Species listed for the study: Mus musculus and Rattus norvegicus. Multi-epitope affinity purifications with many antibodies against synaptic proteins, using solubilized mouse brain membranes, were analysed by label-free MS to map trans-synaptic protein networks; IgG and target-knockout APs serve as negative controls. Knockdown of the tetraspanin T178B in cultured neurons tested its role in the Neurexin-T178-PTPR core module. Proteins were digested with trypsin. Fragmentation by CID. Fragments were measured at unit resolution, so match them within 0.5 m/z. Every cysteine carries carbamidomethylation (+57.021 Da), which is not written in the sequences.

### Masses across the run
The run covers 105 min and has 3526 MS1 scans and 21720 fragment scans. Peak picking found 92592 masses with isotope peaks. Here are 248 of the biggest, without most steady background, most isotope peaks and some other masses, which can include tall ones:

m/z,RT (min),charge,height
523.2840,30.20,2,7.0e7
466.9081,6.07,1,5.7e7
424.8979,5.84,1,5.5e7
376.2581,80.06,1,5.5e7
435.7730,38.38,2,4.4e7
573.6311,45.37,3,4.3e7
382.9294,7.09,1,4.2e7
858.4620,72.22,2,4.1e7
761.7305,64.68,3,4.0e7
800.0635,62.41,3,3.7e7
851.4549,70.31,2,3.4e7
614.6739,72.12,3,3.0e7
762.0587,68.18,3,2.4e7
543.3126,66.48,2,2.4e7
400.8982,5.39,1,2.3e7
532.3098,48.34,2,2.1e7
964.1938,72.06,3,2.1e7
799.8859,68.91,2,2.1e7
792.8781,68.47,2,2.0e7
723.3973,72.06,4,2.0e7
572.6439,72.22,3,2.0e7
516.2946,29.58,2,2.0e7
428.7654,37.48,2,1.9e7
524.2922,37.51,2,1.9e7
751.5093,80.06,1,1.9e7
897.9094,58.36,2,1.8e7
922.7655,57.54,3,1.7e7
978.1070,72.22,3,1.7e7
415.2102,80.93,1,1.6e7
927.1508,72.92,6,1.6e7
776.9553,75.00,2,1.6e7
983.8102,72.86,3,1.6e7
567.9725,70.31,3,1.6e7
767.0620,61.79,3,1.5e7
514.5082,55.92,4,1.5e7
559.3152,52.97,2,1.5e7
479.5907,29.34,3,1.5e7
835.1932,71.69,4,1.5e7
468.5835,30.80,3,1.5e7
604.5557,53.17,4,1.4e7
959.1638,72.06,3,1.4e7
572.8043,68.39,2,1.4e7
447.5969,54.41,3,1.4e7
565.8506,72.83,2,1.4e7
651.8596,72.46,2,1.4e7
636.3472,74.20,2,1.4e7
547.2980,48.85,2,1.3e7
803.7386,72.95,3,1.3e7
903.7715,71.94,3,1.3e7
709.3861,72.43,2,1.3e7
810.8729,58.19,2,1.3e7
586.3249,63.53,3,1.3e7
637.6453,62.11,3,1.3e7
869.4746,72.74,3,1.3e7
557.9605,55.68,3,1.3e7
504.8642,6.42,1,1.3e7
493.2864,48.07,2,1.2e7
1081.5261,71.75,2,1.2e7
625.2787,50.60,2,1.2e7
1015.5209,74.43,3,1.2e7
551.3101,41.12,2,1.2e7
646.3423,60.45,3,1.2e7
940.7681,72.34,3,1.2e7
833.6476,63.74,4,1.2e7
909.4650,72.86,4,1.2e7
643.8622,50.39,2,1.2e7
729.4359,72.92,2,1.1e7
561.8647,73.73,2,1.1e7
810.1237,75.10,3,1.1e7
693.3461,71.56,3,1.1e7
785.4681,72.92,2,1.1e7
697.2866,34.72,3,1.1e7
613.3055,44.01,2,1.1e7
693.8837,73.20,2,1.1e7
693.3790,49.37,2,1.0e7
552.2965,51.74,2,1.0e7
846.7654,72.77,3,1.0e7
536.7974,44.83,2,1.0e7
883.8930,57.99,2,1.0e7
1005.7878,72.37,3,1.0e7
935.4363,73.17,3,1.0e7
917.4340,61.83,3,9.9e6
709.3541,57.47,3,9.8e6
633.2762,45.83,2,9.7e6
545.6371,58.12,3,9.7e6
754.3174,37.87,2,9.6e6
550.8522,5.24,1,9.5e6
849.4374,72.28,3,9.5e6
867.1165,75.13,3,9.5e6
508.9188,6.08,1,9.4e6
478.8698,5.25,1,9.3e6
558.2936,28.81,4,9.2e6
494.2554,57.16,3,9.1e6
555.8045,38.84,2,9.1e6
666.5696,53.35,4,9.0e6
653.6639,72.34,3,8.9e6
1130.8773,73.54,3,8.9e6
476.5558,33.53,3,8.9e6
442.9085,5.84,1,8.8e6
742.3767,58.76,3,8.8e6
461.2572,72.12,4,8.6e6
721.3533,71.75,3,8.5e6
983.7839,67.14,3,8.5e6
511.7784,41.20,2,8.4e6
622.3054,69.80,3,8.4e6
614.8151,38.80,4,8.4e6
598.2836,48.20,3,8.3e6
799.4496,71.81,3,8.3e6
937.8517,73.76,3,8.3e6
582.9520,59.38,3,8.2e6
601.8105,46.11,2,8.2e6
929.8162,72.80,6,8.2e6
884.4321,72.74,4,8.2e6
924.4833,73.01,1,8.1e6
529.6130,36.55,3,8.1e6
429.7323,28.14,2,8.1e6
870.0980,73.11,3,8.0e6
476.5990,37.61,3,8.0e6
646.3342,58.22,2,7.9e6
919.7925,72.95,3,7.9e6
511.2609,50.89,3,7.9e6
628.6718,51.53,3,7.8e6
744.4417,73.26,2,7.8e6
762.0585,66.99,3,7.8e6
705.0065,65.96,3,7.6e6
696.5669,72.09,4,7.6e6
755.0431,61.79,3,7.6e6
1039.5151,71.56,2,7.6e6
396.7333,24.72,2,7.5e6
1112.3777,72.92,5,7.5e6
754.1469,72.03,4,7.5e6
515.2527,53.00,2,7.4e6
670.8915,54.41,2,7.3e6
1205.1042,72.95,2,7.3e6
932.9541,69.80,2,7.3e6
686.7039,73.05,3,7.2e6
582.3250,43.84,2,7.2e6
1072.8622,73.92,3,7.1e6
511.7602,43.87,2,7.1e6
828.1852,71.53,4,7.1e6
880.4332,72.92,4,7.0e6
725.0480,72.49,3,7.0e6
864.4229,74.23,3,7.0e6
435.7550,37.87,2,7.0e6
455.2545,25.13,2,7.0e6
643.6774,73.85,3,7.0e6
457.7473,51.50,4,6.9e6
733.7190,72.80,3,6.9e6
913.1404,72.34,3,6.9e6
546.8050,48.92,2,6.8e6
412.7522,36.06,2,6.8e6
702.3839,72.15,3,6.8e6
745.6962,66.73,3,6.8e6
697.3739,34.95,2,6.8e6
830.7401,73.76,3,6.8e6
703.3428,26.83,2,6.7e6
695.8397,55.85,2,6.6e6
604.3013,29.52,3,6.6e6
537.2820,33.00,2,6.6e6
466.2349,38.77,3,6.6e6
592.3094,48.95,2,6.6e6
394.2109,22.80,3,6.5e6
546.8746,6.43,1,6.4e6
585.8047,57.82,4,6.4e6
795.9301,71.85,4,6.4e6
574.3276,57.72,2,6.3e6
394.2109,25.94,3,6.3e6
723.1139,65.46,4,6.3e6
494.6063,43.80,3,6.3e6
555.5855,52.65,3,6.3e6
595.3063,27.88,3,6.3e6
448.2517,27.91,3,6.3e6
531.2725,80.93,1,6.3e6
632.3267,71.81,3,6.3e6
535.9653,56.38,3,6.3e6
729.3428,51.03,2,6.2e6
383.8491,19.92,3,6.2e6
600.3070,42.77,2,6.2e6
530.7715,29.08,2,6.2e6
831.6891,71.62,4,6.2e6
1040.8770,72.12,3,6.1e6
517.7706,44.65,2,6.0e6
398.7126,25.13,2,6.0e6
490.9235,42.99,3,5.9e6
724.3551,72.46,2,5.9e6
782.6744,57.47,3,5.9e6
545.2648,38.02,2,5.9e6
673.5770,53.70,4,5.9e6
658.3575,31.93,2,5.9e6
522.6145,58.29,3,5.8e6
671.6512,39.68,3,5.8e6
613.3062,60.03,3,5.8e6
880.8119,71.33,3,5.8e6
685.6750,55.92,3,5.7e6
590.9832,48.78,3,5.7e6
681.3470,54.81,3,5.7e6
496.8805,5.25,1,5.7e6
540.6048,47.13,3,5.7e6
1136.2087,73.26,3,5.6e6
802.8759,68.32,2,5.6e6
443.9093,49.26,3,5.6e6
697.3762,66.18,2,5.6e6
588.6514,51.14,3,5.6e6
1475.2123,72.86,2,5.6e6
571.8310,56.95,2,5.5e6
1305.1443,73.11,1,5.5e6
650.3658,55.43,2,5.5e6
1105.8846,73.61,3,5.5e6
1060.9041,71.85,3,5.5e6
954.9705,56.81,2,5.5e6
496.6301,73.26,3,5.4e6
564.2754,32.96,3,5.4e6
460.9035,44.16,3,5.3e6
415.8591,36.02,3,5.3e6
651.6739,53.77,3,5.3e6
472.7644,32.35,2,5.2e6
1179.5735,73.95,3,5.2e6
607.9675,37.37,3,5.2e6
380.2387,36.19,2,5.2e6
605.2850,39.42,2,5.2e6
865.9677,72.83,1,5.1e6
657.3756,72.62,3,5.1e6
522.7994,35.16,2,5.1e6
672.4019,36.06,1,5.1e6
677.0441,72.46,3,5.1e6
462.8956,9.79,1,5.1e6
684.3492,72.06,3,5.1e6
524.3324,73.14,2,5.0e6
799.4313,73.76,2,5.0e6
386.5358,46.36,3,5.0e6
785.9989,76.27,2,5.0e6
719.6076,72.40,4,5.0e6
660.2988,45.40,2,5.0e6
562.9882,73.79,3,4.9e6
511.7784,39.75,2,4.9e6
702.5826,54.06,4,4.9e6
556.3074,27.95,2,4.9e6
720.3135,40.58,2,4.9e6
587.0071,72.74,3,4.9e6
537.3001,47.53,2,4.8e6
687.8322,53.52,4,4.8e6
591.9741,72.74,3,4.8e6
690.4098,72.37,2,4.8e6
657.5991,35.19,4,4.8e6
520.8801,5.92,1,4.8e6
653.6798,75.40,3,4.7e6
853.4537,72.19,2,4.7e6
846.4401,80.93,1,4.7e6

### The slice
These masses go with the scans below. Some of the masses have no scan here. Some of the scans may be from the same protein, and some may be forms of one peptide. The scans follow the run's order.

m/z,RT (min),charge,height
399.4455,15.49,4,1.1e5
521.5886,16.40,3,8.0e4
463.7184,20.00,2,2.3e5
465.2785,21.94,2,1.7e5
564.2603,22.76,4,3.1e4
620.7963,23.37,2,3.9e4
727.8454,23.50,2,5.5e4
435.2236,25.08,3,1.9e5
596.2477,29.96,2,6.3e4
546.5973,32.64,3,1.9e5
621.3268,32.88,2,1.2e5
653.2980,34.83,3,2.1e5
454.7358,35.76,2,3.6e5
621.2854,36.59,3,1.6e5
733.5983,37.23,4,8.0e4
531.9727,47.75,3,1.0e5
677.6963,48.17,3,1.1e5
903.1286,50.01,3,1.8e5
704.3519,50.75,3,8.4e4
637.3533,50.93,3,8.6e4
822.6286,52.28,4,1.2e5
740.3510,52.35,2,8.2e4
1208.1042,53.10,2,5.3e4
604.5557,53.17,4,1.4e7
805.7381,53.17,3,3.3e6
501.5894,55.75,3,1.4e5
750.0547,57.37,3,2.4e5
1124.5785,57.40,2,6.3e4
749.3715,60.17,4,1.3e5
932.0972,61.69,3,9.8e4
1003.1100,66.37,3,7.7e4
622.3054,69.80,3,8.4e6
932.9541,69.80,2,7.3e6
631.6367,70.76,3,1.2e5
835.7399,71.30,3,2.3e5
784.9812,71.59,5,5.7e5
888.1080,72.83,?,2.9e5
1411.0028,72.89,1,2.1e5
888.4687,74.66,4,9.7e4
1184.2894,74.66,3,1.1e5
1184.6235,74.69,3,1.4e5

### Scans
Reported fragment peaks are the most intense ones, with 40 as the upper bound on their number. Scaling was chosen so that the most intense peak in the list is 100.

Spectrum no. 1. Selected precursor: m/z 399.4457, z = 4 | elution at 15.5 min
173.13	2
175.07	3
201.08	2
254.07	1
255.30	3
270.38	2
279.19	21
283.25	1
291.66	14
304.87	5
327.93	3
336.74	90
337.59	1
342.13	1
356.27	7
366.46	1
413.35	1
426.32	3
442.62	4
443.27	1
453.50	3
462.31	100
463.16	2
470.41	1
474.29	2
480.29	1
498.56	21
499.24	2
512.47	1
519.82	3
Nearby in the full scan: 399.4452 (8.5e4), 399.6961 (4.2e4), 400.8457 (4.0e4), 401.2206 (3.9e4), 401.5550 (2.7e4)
Fragment annotation: {"y1 +R": 175.07, "y4++ +RPE": 279.19, "y5++ +D": 336.74, "y7++ +PD": 442.62, "b5++": 291.66, "b6++ +E": 356.27, "b8++ +PD": 462.31, "b9++ +D": 519.82, "y8-H2O++ or y8-NH3++": 498.56}
Assignment: RRPGDEPDDRPER
Est. probability: 99%
Runners-up: none

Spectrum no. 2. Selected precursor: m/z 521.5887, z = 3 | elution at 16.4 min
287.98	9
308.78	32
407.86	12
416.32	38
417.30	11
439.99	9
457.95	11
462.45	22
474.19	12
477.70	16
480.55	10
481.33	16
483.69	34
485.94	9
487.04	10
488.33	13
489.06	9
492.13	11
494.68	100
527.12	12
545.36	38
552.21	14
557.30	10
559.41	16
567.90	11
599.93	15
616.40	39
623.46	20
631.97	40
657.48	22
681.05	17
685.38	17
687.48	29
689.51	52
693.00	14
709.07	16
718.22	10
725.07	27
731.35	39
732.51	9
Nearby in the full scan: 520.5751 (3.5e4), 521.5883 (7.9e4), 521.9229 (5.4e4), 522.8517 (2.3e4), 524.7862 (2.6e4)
Fragment annotation: {"y3 +LRK": 416.32, "y4 +E": 545.36, "y5 +A": 616.40, "y5++": 308.78, "y6 +D": 731.35, "y7++ +M(ox)": 439.99, "y9++ +QQ": 567.90, "y10++ +K": 631.97, "y11++ +D": 689.51, "y12++ +A": 725.07, "y12+++": 483.69, "b6": 557.30, "b7 +Q": 685.38, "b9++ +M(ox)D": 474.19, "b13++": 709.07, "b8-H2O++": 407.86, "y3 isotope": 417.30, "y6 isotope": 732.51}
Assignment: GGADKQQM(ox)DAELRK
Est. probability: 99%
Runners-up: none

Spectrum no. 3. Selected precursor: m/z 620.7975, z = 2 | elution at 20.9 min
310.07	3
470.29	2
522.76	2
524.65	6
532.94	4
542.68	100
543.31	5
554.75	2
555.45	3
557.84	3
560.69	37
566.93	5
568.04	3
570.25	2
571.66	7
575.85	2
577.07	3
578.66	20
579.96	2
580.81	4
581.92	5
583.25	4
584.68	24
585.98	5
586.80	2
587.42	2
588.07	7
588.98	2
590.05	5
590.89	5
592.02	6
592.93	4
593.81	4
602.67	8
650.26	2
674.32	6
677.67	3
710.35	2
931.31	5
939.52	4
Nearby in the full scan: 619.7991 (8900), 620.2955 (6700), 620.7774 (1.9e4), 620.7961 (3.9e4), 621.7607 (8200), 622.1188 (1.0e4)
Fragment annotation: -
Assignment: unidentified

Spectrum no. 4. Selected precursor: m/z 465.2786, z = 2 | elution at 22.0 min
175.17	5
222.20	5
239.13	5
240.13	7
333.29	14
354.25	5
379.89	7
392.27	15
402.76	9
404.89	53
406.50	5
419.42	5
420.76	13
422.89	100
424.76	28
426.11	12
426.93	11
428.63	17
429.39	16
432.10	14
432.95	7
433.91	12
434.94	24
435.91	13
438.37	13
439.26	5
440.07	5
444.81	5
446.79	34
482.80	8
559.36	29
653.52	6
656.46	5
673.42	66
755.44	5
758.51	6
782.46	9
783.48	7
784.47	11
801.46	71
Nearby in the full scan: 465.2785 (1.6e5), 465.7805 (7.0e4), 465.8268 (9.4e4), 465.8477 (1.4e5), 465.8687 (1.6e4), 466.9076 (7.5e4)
Fragment annotation: {"y1 +R": 175.17, "y3 +AS": 333.29, "y5 +LL": 559.36, "y6 +N": 673.42, "y7 +Q": 801.46, "b7": 755.44, "y6-NH3": 656.46, "y7-NH3": 784.47, "y7-H2O++": 392.27, "b2-H2O": 239.13, "b2-NH3": 240.13, "b3-NH3": 354.25}
Assignment: KQNLLASR
Est. probability: 99%
Runners-up: none

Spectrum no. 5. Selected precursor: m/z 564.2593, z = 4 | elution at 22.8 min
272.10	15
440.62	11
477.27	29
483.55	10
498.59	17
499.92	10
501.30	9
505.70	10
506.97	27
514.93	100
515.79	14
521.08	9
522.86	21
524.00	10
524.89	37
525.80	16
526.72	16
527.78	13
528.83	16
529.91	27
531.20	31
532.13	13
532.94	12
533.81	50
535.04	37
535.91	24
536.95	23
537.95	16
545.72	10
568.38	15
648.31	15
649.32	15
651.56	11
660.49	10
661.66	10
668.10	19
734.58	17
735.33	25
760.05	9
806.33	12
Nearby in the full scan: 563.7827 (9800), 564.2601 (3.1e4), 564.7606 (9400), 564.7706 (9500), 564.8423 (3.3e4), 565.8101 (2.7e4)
Fragment annotation: {"y2 +PR": 272.10, "y5 +SCE": 648.31, "y6 +S": 735.33, "y7 +A": 806.33, "y13++": 734.58, "b6": 521.08, "b7 +Q": 649.32, "b10++ +HPD": 499.92, "b11++ +H": 568.38, "b13++ +PS": 660.49, "b15++ +QA": 760.05}
Assignment: GGHGLVQHPDHPSQASSCEPR at M+1
Est. probability: 98%
Runners-up: none

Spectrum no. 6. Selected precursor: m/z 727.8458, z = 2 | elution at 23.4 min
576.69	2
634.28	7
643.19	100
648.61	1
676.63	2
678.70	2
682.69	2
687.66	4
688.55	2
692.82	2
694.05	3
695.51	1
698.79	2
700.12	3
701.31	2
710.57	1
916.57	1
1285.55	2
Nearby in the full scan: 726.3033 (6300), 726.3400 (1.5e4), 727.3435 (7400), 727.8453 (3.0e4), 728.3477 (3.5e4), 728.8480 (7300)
Fragment annotation: {"b8": 643.19, "b9 +G": 700.12, "b9 isotope": 701.31}
Assignment: GEAGGVATGGPQGPGDK
Est. probability: 60%
Runners-up: none

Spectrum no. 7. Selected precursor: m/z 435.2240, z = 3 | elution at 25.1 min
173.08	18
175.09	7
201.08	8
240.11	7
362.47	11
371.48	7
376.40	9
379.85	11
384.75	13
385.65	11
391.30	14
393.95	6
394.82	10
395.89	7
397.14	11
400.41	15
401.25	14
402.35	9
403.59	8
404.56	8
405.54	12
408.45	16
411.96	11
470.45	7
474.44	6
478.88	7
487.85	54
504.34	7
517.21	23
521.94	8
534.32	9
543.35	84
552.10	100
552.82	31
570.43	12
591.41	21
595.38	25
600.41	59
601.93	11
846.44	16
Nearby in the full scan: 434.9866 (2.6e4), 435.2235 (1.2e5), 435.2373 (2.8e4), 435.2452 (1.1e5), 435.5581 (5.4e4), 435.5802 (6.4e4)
Fragment annotation: {"y1 +R": 175.09, "y4 +TEV": 504.34, "y10++": 487.85, "y11++ +Q": 552.10, "b2 +SL": 201.08, "y11-H2O++": 543.35, "a2": 173.08}
Assignment: SLQAGGQGTTEVR
Est. probability: 99%
Runners-up: none

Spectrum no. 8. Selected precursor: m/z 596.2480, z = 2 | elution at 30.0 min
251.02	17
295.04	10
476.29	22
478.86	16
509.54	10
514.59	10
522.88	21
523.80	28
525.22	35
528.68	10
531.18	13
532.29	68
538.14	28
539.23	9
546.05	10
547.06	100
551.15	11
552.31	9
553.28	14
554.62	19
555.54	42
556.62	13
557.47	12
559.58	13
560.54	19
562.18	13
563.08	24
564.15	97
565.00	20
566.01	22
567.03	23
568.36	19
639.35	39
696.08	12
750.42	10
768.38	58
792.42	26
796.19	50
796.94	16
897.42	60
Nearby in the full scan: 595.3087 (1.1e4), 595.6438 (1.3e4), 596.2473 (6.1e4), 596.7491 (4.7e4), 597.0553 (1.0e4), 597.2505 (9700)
Fragment annotation: {"y4": 476.29, "y5 +Y": 639.35, "y6 +E": 768.38, "y7 +E": 897.42, "y8++ +M(ox)": 522.88, "b2 +M(ox)M(ox)": 295.04, "b4 +EE": 553.28, "y6-H2O": 750.42}
Assignment: M(ox)M(ox)EEYSLEK
Est. probability: 99%
Runners-up: none

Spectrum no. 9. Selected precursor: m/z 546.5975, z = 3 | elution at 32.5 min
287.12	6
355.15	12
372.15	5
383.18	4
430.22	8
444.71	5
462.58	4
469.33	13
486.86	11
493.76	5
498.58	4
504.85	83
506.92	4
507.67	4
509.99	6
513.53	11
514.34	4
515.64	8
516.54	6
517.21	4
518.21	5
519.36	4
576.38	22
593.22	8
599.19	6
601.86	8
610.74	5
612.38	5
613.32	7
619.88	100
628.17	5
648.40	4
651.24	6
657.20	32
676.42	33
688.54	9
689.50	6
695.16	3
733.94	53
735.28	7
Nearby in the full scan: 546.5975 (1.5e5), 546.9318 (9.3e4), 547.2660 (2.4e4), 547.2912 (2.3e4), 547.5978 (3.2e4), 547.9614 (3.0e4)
Fragment annotation: {"y6": 735.28, "y8++ +SD": 469.33, "y10++ +TI": 576.38, "y11++ +S": 619.88, "y12++ +L": 676.42, "y13++ +D": 733.94, "b3 +GND": 287.12}
Assignment: GNDLSTISDTSPM(ox)KR
Est. probability: 90%
Runners-up: none

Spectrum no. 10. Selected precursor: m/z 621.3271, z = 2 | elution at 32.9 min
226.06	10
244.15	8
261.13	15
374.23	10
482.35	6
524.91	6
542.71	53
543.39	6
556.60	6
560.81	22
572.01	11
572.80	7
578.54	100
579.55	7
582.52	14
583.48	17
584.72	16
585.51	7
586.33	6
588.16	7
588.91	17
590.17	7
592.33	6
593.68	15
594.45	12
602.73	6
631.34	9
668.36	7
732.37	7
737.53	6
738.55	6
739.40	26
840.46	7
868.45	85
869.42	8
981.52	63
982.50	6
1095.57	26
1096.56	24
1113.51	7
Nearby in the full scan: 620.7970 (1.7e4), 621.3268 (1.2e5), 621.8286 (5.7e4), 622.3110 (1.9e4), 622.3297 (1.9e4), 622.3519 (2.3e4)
Fragment annotation: {"y2 +NK": 261.13, "y3 +I": 374.23, "y6 +GAE": 631.34, "b4": 482.35, "b6 +EG": 668.36, "b7 +A": 739.40, "b8 +E": 868.45, "b9 +I": 981.52, "b10 +N": 1095.57, "y2-NH3": 244.15, "y10-NH3": 1113.51, "a8": 840.46, "b8 isotope": 869.42, "b9 isotope": 982.50}
Assignment: (pyro)-QTRLEGAEINK
Est. probability: 99%
Runners-up: none

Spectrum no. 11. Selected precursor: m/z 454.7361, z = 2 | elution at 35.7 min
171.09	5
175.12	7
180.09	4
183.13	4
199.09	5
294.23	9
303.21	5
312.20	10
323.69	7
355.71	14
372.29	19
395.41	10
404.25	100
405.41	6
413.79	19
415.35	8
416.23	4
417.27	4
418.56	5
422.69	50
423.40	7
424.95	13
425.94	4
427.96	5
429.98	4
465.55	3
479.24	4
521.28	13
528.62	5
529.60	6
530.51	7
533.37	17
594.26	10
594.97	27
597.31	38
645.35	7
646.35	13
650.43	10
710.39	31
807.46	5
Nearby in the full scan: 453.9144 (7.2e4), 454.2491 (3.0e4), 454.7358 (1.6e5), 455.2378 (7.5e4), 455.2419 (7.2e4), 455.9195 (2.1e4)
Fragment annotation: {"y1 +R": 175.12, "y2 +Q": 303.21, "y4 +M(ox)F": 597.31, "y5 +L": 710.39, "y5++": 355.71, "y6 +P": 807.46, "y6++": 404.25, "b2 +TP": 199.09, "b3 +L": 312.20, "b3-H2O": 294.23, "a2": 171.09}
Assignment: TPLM(ox)FQR
Est. probability: 98%
Runners-up: none

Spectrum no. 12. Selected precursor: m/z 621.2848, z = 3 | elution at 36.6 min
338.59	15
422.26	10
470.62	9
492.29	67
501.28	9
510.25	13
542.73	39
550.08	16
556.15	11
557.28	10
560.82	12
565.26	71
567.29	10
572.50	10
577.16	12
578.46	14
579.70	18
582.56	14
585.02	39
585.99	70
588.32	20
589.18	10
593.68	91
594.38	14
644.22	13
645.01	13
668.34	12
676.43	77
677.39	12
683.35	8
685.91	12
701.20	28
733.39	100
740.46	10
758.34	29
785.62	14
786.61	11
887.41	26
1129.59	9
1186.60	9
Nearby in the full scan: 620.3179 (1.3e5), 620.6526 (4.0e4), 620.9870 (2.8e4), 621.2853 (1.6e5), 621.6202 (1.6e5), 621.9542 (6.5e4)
Fragment annotation: {"y4": 492.29, "y6 +PS": 676.43, "y7 +G": 733.39, "b5": 510.25, "b7 +TF": 758.34, "b8 +E": 887.41, "b9++ +N": 501.28, "b10 +Q": 1129.59, "b10++": 565.26, "b11 +G": 1186.60, "b11++": 593.68, "b13++ +PS": 685.91, "b11-H2O++": 585.02, "y6 isotope": 677.39}
Assignment: HSVDATFENQGPSPGYR
Est. probability: 99%
Runners-up: none

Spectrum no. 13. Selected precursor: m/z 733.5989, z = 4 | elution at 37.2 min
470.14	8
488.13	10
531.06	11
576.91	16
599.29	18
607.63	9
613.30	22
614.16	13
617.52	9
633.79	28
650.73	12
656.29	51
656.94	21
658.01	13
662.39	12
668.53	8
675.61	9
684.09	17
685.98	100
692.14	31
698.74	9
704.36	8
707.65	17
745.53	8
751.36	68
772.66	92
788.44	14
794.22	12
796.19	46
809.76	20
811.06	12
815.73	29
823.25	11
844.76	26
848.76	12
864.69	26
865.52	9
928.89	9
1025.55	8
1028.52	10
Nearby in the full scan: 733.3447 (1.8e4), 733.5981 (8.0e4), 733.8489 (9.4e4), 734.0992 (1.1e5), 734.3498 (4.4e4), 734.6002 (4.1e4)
Fragment annotation: {"y14++": 656.29, "y15++ +A": 692.14, "y17++ +HA": 796.19, "y17+++": 531.06, "y18++ +H": 864.69, "y18+++": 576.91, "y19++ +Q": 928.89, "y21++ +AQ": 1028.52, "y21+++": 685.98, "y23+++ +LM(ox)": 772.66, "y24+++ +E": 815.73, "b5": 488.13, "b15++": 811.06, "b20++": 1025.55, "b5-H2O": 470.14, "b6-H2O": 599.29}
Assignment: (pyro)-QSSDSELM(ox)AQQHHAASTGLASAAGPARPR
Est. probability: 90%
Runners-up: none

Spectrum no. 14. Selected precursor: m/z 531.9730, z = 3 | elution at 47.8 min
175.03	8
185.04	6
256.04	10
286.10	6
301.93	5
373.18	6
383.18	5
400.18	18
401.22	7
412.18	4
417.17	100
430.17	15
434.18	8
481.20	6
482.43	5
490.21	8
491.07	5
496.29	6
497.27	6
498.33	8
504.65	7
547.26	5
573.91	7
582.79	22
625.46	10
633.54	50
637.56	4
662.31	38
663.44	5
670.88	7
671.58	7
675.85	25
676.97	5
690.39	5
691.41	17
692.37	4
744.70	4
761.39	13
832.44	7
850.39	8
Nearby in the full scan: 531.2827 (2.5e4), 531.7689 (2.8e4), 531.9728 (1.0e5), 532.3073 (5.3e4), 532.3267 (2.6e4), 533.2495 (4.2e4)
Fragment annotation: {"y1 +R": 175.03, "y3 +TP": 373.18, "y4 +G": 430.17, "y7 +GAL": 671.58, "y12++": 633.54, "b12++": 582.79, "b14++ +GT": 662.31}
Assignment: GALSRPVLEGALGTPR
Est. probability: 99%
Runners-up: none

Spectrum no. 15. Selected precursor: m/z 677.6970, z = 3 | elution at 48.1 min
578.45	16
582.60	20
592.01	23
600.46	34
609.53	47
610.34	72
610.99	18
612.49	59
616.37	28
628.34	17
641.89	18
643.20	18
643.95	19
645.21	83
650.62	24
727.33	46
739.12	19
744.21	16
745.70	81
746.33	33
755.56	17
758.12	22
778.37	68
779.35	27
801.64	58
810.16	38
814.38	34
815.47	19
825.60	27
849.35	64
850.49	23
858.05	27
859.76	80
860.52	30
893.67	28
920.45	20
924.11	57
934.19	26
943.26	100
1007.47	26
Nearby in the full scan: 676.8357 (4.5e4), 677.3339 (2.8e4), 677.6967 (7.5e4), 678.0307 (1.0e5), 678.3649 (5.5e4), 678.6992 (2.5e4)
Fragment annotation: {"y7": 778.37, "y8 +A": 849.35, "y9 +A": 920.45, "y10 +S": 1007.47, "y12++ +PL": 609.53, "b6": 628.34, "b7 +V": 727.33, "b8 +S": 814.38, "b12++": 592.01, "b16++": 801.64, "b17++ +I": 858.05, "b18++ +A": 893.67, "b19++ +V": 943.26, "b15++ or y15-H2O++": 758.12, "y7 isotope": 779.35, "b8 isotope": 815.47, "y8 isotope": 850.49}
Assignment: AKEVAEVSPLSAANM(ox)SIAVK
Est. probability: 99%
Runners-up: none

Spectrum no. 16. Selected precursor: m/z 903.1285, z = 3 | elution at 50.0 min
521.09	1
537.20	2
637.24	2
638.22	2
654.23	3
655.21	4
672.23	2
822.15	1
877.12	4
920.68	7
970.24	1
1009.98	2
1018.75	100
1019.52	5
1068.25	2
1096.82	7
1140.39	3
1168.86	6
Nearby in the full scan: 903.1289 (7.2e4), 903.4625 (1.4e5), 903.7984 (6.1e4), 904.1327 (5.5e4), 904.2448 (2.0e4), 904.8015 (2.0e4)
Fragment annotation: {"y16++": 877.12, "y17++ +S": 920.68, "y19++ +PV": 1018.75, "y20++ +V": 1068.25, "y21++ +G": 1096.82, "y22++ +S": 1140.39, "y23++ +G": 1168.86, "b7-H2O": 654.23, "b7-NH3": 655.21}
Assignment: ENQGSGVPVSGPNLSTTRPIQQDLGR
Est. probability: 90%
Runners-up: none

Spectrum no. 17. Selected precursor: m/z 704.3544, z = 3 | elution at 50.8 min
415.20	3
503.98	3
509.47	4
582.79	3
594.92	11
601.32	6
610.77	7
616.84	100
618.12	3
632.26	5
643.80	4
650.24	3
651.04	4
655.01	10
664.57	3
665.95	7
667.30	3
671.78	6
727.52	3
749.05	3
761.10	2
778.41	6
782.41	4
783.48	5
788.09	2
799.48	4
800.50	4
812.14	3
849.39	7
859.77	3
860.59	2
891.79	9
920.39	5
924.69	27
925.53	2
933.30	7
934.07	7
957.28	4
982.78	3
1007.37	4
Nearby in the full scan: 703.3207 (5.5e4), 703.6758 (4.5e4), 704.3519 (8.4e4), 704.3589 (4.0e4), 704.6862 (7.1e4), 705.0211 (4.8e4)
Compared with scan 15, this peptide measures about 79.97 Da heavier. Shared peaks include scan 15's y7, y8, y9 and y10.
Fragment annotation: {"y7": 778.41, "y8 +A": 849.39, "y9 +A": 920.39, "y10 +S": 1007.37, "y17++": 891.79, "b13++": 667.30, "y13-H3PO4++": 643.80, "b12-H3PO4++": 582.79, "b15-H3PO4++": 749.05, "b18-H2O++": 924.69}
Assignment: AKEVAEVS(ph)PLSAANM(ox)SIAVK
Est. probability: 95%
Runners-up: none

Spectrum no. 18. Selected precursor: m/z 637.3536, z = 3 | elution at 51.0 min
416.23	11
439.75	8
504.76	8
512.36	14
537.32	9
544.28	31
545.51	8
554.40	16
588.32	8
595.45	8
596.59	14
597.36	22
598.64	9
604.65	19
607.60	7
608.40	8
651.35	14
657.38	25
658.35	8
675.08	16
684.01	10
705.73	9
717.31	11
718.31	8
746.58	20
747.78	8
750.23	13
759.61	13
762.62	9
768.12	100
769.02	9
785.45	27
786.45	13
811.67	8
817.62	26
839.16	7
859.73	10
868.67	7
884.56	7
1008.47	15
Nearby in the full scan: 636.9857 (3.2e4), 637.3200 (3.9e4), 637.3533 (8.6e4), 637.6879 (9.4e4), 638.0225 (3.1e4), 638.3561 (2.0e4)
Fragment annotation: {"y3 +QLR": 416.23, "y4 +Q": 544.28, "y5 +L": 657.38, "y6 +Q": 785.45, "y7 +V": 884.56, "y13++": 768.12, "y14++ +V": 817.62, "b12++": 684.01, "b15++ +QQL": 868.67, "b9-H2O": 1008.47, "b9-H2O++": 504.76, "b10-H2O++": 554.40, "b12-H2O++": 675.08, "y5 isotope": 658.35, "y6 isotope": 786.45}
Assignment: EFVPKPEAQVQLQQLR
Est. probability: 99%
Runners-up: none

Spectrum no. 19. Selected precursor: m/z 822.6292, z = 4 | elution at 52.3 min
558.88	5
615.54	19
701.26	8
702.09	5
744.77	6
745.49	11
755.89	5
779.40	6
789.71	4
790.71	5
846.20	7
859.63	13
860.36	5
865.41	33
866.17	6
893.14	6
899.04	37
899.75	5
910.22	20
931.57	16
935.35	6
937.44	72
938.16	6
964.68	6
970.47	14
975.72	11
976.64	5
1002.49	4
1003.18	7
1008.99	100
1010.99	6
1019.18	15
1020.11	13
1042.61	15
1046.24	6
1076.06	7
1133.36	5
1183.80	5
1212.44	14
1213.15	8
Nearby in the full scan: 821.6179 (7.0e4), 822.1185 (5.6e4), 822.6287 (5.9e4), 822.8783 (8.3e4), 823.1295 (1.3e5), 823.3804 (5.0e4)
Fragment annotation: {"y9++": 558.88, "y10++ +L": 615.54, "y12++ +GD": 701.26, "y15++ +TQS": 859.63, "y16++ +T": 910.22, "y17++ +M": 975.72, "y18++ +S": 1019.18, "y20++ +DL": 1133.36, "y21++ +T": 1183.80, "y22++ +G": 1212.44, "y25+++ +TGL": 899.04, "y26+++ +D": 937.44, "y27+++ +V": 970.47, "b8": 865.41}
Assignment: YTDVDTGLGTDLSMTTQSGDLPSKDRDQDR
Est. probability: 99%
Runners-up: none

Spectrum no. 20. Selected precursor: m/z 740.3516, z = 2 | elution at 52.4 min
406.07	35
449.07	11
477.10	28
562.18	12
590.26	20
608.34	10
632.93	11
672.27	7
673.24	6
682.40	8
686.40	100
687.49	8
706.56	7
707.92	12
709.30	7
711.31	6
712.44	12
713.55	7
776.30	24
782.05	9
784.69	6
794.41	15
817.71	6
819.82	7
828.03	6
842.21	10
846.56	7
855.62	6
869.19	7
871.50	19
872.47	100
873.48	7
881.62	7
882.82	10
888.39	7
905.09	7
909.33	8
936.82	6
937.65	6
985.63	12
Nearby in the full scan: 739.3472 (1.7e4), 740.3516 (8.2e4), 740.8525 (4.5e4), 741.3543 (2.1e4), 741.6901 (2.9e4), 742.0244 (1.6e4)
Fragment annotation: {"y6": 686.40, "y7 +W": 872.47, "y8 +I": 985.63, "b5": 608.34, "b6 +W": 794.41, "b3-H2O": 406.07, "b4-H2O": 477.10, "b5-H2O": 590.26, "b6-H2O": 776.30, "y6 isotope": 687.49}
Assignment: EM(ox)M(ox)AIWPNLSQK
Est. probability: 90%
Runners-up: none

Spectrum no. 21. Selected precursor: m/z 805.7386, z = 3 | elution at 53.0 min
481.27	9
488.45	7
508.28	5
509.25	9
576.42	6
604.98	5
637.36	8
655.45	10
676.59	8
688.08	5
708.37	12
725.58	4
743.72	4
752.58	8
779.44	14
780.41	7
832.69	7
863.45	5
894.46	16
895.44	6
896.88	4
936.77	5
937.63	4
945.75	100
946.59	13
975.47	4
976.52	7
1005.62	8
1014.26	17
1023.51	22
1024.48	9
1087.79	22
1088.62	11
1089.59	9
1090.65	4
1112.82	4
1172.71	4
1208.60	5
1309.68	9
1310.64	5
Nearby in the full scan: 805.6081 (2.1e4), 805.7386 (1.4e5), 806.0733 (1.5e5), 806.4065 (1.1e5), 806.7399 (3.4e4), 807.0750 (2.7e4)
Fragment annotation: {"y5": 637.36, "y6 +A": 708.37, "y7 +A": 779.44, "y8 +D": 894.46, "y9 +E": 1023.51, "y10++ +K": 576.42, "y11 +G": 1208.60, "y12 +T": 1309.68, "y12++": 655.45, "y15++ +QLI": 832.69, "y16++ +E": 896.88, "y17++ +P": 945.75, "y18++ +H": 1014.26, "y19++ +F": 1087.79, "b4-H2O": 508.28, "b4-NH3": 509.25, "b7-NH3": 863.45, "b8-H2O": 975.47, "b8-NH3": 976.52, "b12-H2O++": 688.08, "b13-H2O++ or b6": 752.58, "y7 isotope": 780.41, "y8 isotope": 895.44, "y9 isotope": 1024.48, "y12 isotope": 1310.64}
Assignment: QLFHPEQLITGKEDAANNYAR
Est. probability: 99%
Runners-up: none

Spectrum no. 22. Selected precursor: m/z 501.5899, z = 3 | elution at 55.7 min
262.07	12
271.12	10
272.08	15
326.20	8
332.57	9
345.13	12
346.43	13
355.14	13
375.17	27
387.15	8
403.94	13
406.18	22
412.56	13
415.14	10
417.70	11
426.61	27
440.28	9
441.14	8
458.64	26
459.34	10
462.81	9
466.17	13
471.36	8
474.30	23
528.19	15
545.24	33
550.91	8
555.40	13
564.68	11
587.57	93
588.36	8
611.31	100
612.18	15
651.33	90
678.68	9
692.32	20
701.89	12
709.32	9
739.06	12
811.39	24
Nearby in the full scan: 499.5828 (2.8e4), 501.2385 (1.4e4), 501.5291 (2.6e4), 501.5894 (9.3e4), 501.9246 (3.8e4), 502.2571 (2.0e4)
Fragment annotation: {"y2 +DK": 262.07, "y3 +L": 375.17, "y5 +YL": 651.33, "y5++": 326.20, "y6 +C": 811.39, "y6++": 406.18, "y9++ +TDF": 587.57, "b5": 545.24, "b6 +F": 692.32, "b7++ +C": 426.61, "b9++ +YL": 564.68, "b7-H2O++": 417.70, "b5-NH3 or y8-H2O++": 528.19}
Assignment: KTVTDFCYLLDK
Est. probability: 99%
Runners-up: none

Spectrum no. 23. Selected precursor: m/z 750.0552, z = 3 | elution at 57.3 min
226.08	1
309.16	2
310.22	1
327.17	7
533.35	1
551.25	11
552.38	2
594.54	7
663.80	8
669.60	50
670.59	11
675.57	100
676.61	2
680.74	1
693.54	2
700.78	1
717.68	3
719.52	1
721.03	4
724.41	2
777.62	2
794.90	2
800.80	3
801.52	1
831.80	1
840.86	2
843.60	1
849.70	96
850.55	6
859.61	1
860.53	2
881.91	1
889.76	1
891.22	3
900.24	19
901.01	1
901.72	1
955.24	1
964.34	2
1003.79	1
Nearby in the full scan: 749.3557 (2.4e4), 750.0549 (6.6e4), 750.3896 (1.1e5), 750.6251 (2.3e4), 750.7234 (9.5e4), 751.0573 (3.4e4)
Fragment annotation: {"y13++": 721.03, "y14++ +C": 800.80, "y15++ +P": 849.70, "y16++ +T": 900.24, "y18+++ +PQ": 675.57, "b5": 551.25, "b5 isotope": 552.38}
Assignment: (pyro)-QLPQTPCTPRPLVSYSPAPR
Est. probability: 90%
Runners-up: none

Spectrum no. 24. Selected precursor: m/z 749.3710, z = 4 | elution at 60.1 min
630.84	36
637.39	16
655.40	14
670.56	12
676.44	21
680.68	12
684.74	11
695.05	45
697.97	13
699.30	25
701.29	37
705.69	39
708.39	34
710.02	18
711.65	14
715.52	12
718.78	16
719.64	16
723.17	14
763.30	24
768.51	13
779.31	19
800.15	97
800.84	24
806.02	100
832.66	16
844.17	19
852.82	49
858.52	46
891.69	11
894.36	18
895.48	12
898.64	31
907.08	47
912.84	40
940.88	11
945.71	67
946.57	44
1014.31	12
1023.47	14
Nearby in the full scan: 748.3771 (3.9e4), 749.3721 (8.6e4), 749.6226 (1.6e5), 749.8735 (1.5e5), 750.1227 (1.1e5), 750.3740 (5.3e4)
Fragment annotation: {"y5": 637.39, "y7 +AA": 779.31, "y8 +D": 894.36, "y9 +E": 1023.47, "y14++": 768.51, "y15++ +Q": 832.66, "y17++ +PE": 945.71, "y17+++": 630.84, "y18++ +H": 1014.31, "y21+++ +QLF": 806.02, "y22+++ +R(cit)": 858.52, "y23+++ +Y": 912.84, "b18+++": 701.29, "y6 or b6": 708.39, "y20+++ or b20+++": 763.30, "y8 isotope": 895.48}
Assignment: TGTYR(cit)QLFHPEQLITGKEDAANNYAR
Est. probability: 35%
Runners-up: TGTYRQLFHPEQ(deam)LITGKEDAANNYAR, 30%; TGTYRQ(deam)LFHPEQLITGKEDAANNYAR, 25%
Positional isomers that this scan does not fully resolve.

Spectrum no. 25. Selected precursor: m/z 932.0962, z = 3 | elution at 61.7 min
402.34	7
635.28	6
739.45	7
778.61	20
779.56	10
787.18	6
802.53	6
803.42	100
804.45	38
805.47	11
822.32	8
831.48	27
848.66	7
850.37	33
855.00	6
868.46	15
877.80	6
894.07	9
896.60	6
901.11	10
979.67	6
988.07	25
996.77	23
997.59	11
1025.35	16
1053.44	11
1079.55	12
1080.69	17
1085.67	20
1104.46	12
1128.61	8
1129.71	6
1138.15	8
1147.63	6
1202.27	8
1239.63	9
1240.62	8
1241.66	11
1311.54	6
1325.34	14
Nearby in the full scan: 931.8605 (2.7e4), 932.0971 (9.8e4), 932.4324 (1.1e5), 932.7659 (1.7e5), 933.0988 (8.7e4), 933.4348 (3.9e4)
Fragment annotation: {"y5": 635.28, "y7 +PA": 803.42, "y7++": 402.34, "y9 +FE": 1079.55, "y10 +C": 1239.63, "y20++": 1147.63, "b10": 1128.61, "b11 +I": 1241.66, "b14++ +T(fo)NA": 778.61, "b17++ +CFE": 996.77, "b19++ +PA": 1080.69, "b15-NH3++ or b22+++": 850.37, "y7 isotope": 804.45, "b10 isotope": 1129.71, "y10 isotope": 1240.62}
Assignment: AYHEQLSVAEIT(fo)NACFEPANQM(ox)VK
Est. probability: 30%
Runners-up: none

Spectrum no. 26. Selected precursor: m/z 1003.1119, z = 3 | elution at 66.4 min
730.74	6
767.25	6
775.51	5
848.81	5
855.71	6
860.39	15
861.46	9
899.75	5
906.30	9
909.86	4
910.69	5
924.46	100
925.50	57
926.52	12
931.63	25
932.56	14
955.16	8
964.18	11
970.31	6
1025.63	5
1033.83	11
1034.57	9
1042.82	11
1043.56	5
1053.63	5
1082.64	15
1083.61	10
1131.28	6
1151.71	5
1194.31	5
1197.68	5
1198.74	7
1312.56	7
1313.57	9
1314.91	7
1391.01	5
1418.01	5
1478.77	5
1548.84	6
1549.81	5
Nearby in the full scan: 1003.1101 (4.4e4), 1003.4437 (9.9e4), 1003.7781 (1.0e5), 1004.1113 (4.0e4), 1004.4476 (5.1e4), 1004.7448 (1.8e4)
Fragment annotation: {"y7": 924.46, "y9 +SA": 1082.64, "y10 +D": 1197.68, "y11 +D": 1312.56, "b10": 1314.91, "b12 +YA": 1548.84, "b13++ +F": 848.81, "b14++ +D": 906.30, "b17++ +DSA": 1042.82, "b8-H2O": 1034.57, "b17-H2O++": 1033.83, "y7 isotope": 925.50, "y9 isotope": 1083.61, "b12 isotope": 1549.81}
Assignment: YLENQTFRFDYAFDDSAPNEM(ox)VYR
Est. probability: 90%
Runners-up: none

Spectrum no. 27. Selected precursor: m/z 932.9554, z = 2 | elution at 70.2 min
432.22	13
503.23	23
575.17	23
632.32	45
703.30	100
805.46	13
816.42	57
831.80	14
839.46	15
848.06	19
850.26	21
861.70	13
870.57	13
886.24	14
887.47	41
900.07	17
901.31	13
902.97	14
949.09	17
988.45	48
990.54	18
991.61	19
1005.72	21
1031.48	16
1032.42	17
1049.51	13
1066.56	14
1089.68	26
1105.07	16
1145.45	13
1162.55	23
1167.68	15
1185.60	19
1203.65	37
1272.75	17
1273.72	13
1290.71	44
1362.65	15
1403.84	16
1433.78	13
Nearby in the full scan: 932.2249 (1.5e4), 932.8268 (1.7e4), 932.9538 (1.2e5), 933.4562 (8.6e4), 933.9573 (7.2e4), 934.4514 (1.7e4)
Fragment annotation: {"y3 +WAR": 432.22, "y4 +A": 503.23, "y5 +E": 632.32, "y6 +A": 703.30, "y7 +I": 816.42, "y8 +A": 887.47, "y9 +T": 988.45, "y10 +T": 1089.68, "y11 +N": 1203.65, "y12 +S": 1290.71, "y13 +L": 1403.84, "y15++ +CM": 848.06, "b5": 575.17, "b10": 1049.51, "b11 +I": 1162.55, "b13 +AE": 1362.65, "b14 +A": 1433.78, "y11-H2O": 1185.60, "b10-H2O": 1031.48, "b10-NH3": 1032.42, "b11-NH3": 1145.45}
Assignment: AVCMLSNTTAIAEAWAR
Est. probability: 99%
Runners-up: none

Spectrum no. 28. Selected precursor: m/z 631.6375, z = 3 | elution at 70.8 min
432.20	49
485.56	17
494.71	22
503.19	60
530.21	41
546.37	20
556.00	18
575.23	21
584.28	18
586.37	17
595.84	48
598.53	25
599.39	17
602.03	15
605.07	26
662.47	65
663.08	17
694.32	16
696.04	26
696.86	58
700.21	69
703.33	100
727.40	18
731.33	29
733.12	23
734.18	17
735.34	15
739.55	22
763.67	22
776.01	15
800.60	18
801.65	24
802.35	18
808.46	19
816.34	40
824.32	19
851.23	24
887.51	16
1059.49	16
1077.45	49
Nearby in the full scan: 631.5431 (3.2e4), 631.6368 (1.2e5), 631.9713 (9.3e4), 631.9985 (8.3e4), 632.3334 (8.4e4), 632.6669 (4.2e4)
Fragment annotation: {"y3 +WAR": 432.20, "y4 +A": 503.19, "y6 +AE": 703.33, "y7 +I": 816.34, "y8 +A": 887.51, "b5": 575.23, "b10": 1077.45, "b11++ +I": 595.84, "b13++ +AE": 696.04, "b14++ +A": 731.33, "b15++ +W": 824.32, "b10-H2O++": 530.21, "y9++ or b9-H2O++": 494.71}
Assignment: AVCMLS(fo)NTTAIAEAWAR
Est. probability: 40%
Runners-up: AVCMLSNT(fo)TAIAEAWAR, 30%; AVCMLSNTT(fo)AIAEAWAR, 10%; (fo)-AVCMLSNTTAIAEAWAR, 5%
Positional isomers that this scan does not fully resolve.

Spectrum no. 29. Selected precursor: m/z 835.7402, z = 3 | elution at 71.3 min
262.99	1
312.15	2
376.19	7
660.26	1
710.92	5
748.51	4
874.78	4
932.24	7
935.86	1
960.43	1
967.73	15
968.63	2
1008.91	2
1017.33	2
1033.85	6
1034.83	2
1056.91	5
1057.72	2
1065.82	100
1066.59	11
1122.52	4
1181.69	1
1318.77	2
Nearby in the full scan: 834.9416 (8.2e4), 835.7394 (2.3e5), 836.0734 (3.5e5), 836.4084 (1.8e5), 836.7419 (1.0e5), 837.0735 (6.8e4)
Fragment annotation: {"y10": 1181.69, "y11 +H": 1318.77, "y15++": 874.78, "y16++ +D": 932.24, "y17++ +A": 967.73, "y19++ +PV": 1065.82, "y19+++": 710.92, "y20++ +L": 1122.52, "y20+++": 748.51, "b3 +M(ox)DL": 376.19}
Assignment: M(ox)DLPVADDNTVHFNSTLM(ox)ALIR
Est. probability: 90%
Runners-up: none

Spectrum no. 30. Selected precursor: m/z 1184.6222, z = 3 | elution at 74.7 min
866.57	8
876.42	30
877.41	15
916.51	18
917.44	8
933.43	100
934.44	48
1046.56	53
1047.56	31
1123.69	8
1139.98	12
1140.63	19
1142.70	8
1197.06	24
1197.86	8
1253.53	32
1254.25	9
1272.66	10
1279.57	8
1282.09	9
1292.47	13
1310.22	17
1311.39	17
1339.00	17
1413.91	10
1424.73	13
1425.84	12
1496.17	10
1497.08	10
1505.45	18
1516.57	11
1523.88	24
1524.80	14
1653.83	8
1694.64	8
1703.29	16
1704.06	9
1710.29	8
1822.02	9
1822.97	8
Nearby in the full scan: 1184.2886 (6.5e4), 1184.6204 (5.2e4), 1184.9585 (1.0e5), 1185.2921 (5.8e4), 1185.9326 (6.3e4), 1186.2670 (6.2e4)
Fragment annotation: {"y7": 876.42, "y8 +G": 933.43, "y9 +I": 1046.56, "y11 +LI": 1272.66, "y24++": 1279.57, "y28++": 1505.45, "b9": 866.57, "b11 +EQ": 1123.69, "b14 +GMI": 1424.73, "b18": 1822.97, "b23++": 1140.63, "b24++ +L": 1197.06, "b25++ +I": 1253.53, "b26++ +I": 1310.22, "b27++ +G": 1339.00, "b32++": 1653.83, "b33++ +V": 1703.29, "y10-NH3": 1142.70, "b33-H2O++": 1694.64, "b15 or b30-H2O++": 1523.88, "y7 isotope": 877.41, "y8 isotope": 934.44, "b14 isotope": 1425.84}
Assignment: LAETGAPLLEQGMIVGQ(deam)LSLADALIIGNCNNQVK
Est. probability: 70%
Runners-up: LAETGAPLLEQ(deam)GMIVGQLSLADALIIGNCNNQVK, 10%
Positional isomers that this scan does not fully resolve.

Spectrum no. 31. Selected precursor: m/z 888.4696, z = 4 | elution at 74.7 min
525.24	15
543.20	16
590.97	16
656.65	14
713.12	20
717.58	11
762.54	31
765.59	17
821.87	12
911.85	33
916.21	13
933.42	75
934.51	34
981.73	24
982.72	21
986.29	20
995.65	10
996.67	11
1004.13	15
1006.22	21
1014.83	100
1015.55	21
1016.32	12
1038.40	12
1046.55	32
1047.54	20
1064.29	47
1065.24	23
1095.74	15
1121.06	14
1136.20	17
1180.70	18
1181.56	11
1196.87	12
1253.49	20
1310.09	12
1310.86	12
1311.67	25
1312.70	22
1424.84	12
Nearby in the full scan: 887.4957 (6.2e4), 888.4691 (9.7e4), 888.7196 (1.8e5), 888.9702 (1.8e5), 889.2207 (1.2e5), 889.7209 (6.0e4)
Fragment annotation: {"y8": 933.42, "y9 +I": 1046.55, "y14++": 765.59, "y18++": 986.29, "y19++ +G": 1014.83, "y20++ +V": 1064.29, "y21++ +I": 1121.06, "b6": 543.20, "b10": 995.65, "b12 +QG": 1180.70, "b12++": 590.97, "b13 +M": 1311.67, "b14 +I": 1424.84, "b18++": 911.85, "b24++": 1196.87, "b25++ +I": 1253.49, "b26++ +I": 1310.09, "b6-H2O": 525.24, "b22-H2O++": 1095.74, "y6 or b15++": 762.54, "y8 isotope": 934.51, "y9 isotope": 1047.54, "b12 isotope": 1181.56, "b13 isotope": 1312.70}
Assignment: LAETGAPLLEQGMIVGQLSLADALIIGNCNNQVK
Est. probability: 90%
Runners-up: none

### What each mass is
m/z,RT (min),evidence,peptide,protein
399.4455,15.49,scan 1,RRPGDEPDDRPER,Cacna1a
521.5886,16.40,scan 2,GGADKQQM(ox)DAELRK,Cacna1a
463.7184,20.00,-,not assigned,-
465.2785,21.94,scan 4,KQNLLASR,Cacna1a
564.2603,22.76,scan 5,GGHGLVQHPDHPSQASSCEPR at M+1,Ankrd35
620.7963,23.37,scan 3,not assigned,-
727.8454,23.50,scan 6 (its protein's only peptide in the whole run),GEAGGVATGGPQGPGDK (uncertain),"Znf513, if the peptide is right (rests on one peptide)"
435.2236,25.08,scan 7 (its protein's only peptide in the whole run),SLQAGGQGTTEVR,Ccdc121 (rests on one peptide)
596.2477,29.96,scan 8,M(ox)M(ox)EEYSLEK,Cacna1a
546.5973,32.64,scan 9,GNDLSTISDTSPM(ox)KR,Cacna1a
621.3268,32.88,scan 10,(pyro)-QTRLEGAEINK,Kif2a
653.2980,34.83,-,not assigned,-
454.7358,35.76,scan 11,TPLM(ox)FQR,Cacna1a (or a close relative)
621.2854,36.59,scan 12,HSVDATFENQGPSPGYR,Cacna1a
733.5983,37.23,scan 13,(pyro)-QSSDSELM(ox)AQQHHAASTGLASAAGPARPR,Shank3
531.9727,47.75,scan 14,GALSRPVLEGALGTPR,Ankrd35
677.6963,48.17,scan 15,AKEVAEVSPLSAANM(ox)SIAVK,Cacna1a
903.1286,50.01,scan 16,ENQGSGVPVSGPNLSTTRPIQQDLGR,Cacna1a
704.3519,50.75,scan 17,AKEVAEVS(ph)PLSAANM(ox)SIAVK,Cacna1a
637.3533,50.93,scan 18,EFVPKPEAQVQLQQLR,Ankrd35
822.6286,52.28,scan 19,YTDVDTGLGTDLSMTTQSGDLPSKDRDQDR,Cacna1a
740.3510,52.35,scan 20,EM(ox)M(ox)AIWPNLSQK,Cacna1a
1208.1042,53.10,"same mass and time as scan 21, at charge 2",QLFHPEQLITGKEDAANNYAR,Tuba1a (or a close relative)
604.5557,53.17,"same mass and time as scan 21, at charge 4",QLFHPEQLITGKEDAANNYAR,Tuba1a (or a close relative)
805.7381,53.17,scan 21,QLFHPEQLITGKEDAANNYAR,Tuba1a (or a close relative)
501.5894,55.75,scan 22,KTVTDFCYLLDK,Scai
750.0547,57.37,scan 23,(pyro)-QLPQTPCTPRPLVSYSPAPR,Cacna1a
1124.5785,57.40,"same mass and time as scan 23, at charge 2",(pyro)-QLPQTPCTPRPLVSYSPAPR,Cacna1a
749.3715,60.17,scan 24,TGTYR(cit)QLFHPEQLITGKEDAANNYAR (site uncertain),Tuba1a (or a close relative)
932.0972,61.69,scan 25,AYHEQLSVAEIT(fo)NACFEPANQM(ox)VK (only a guess),"Tuba1a (or a close relative), if the peptide is right"
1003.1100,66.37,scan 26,YLENQTFRFDYAFDDSAPNEM(ox)VYR,Kif2a
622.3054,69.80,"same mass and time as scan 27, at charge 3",AVCMLSNTTAIAEAWAR,Tuba1a (or a close relative)
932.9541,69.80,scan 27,AVCMLSNTTAIAEAWAR,Tuba1a (or a close relative)
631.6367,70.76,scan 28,AVCMLS(fo)NTTAIAEAWAR (site uncertain),Tuba1a (or a close relative)
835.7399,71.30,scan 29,M(ox)DLPVADDNTVHFNSTLM(ox)ALIR,Cacna1a
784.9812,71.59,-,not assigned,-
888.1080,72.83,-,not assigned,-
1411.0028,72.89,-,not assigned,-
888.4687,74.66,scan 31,LAETGAPLLEQGMIVGQLSLADALIIGNCNNQVK,Scai
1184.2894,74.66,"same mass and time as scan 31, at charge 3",LAETGAPLLEQGMIVGQLSLADALIIGNCNNQVK,Scai
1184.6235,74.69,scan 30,LAETGAPLLEQGMIVGQ(deam)LSLADALIIGNCNNQVK (uncertain),"Scai, if the peptide is right"

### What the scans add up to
- Scans 1, 2, 4, 8, 9, 11, 12, 15, 16, 17, 19, 20, 23 and 29: 13 peptides of Voltage-dependent P/Q-type calcium channel subunit alpha-1A (Cacna1a, P97445). These scans cover residues 745-764, 786-793, 931-943, 989-1014, 1419-1435, 1472-1480, 1832-1853, 1863-1888, 1935-1941, 2061-2075, 2122-2151 and 2237-2256 of its 2368 residues. 1 of the peptides could also come from a close relative.
- Scans 5, 14 and 18: 3 peptides of Ankrd35 protein (Ankrd35, A6H648). These scans cover residues 248-268, 509-524 and 652-667 of its 997 residues.
- Scans 10 and 26: 2 peptides of Kinesin-like protein KIF2A (Kif2a, P28740). These scans cover residues 267-290 and 472-482 of its 705 residues.
- Scans 21, 24, 27 and 28: 3 peptides of Tubulin alpha-1A chain (Tuba1a, P68369). These scans cover residues 80-105 and 374-390 of its 451 residues. Each could also come from a close relative. Scan 25 may belong here too.
- Scans 22 and 31: 2 peptides of Protein SCAI (Scai, Q8C8N2). These scans cover residues 57-68 and 256-289 of its 606 residues. Scan 30 may belong here too.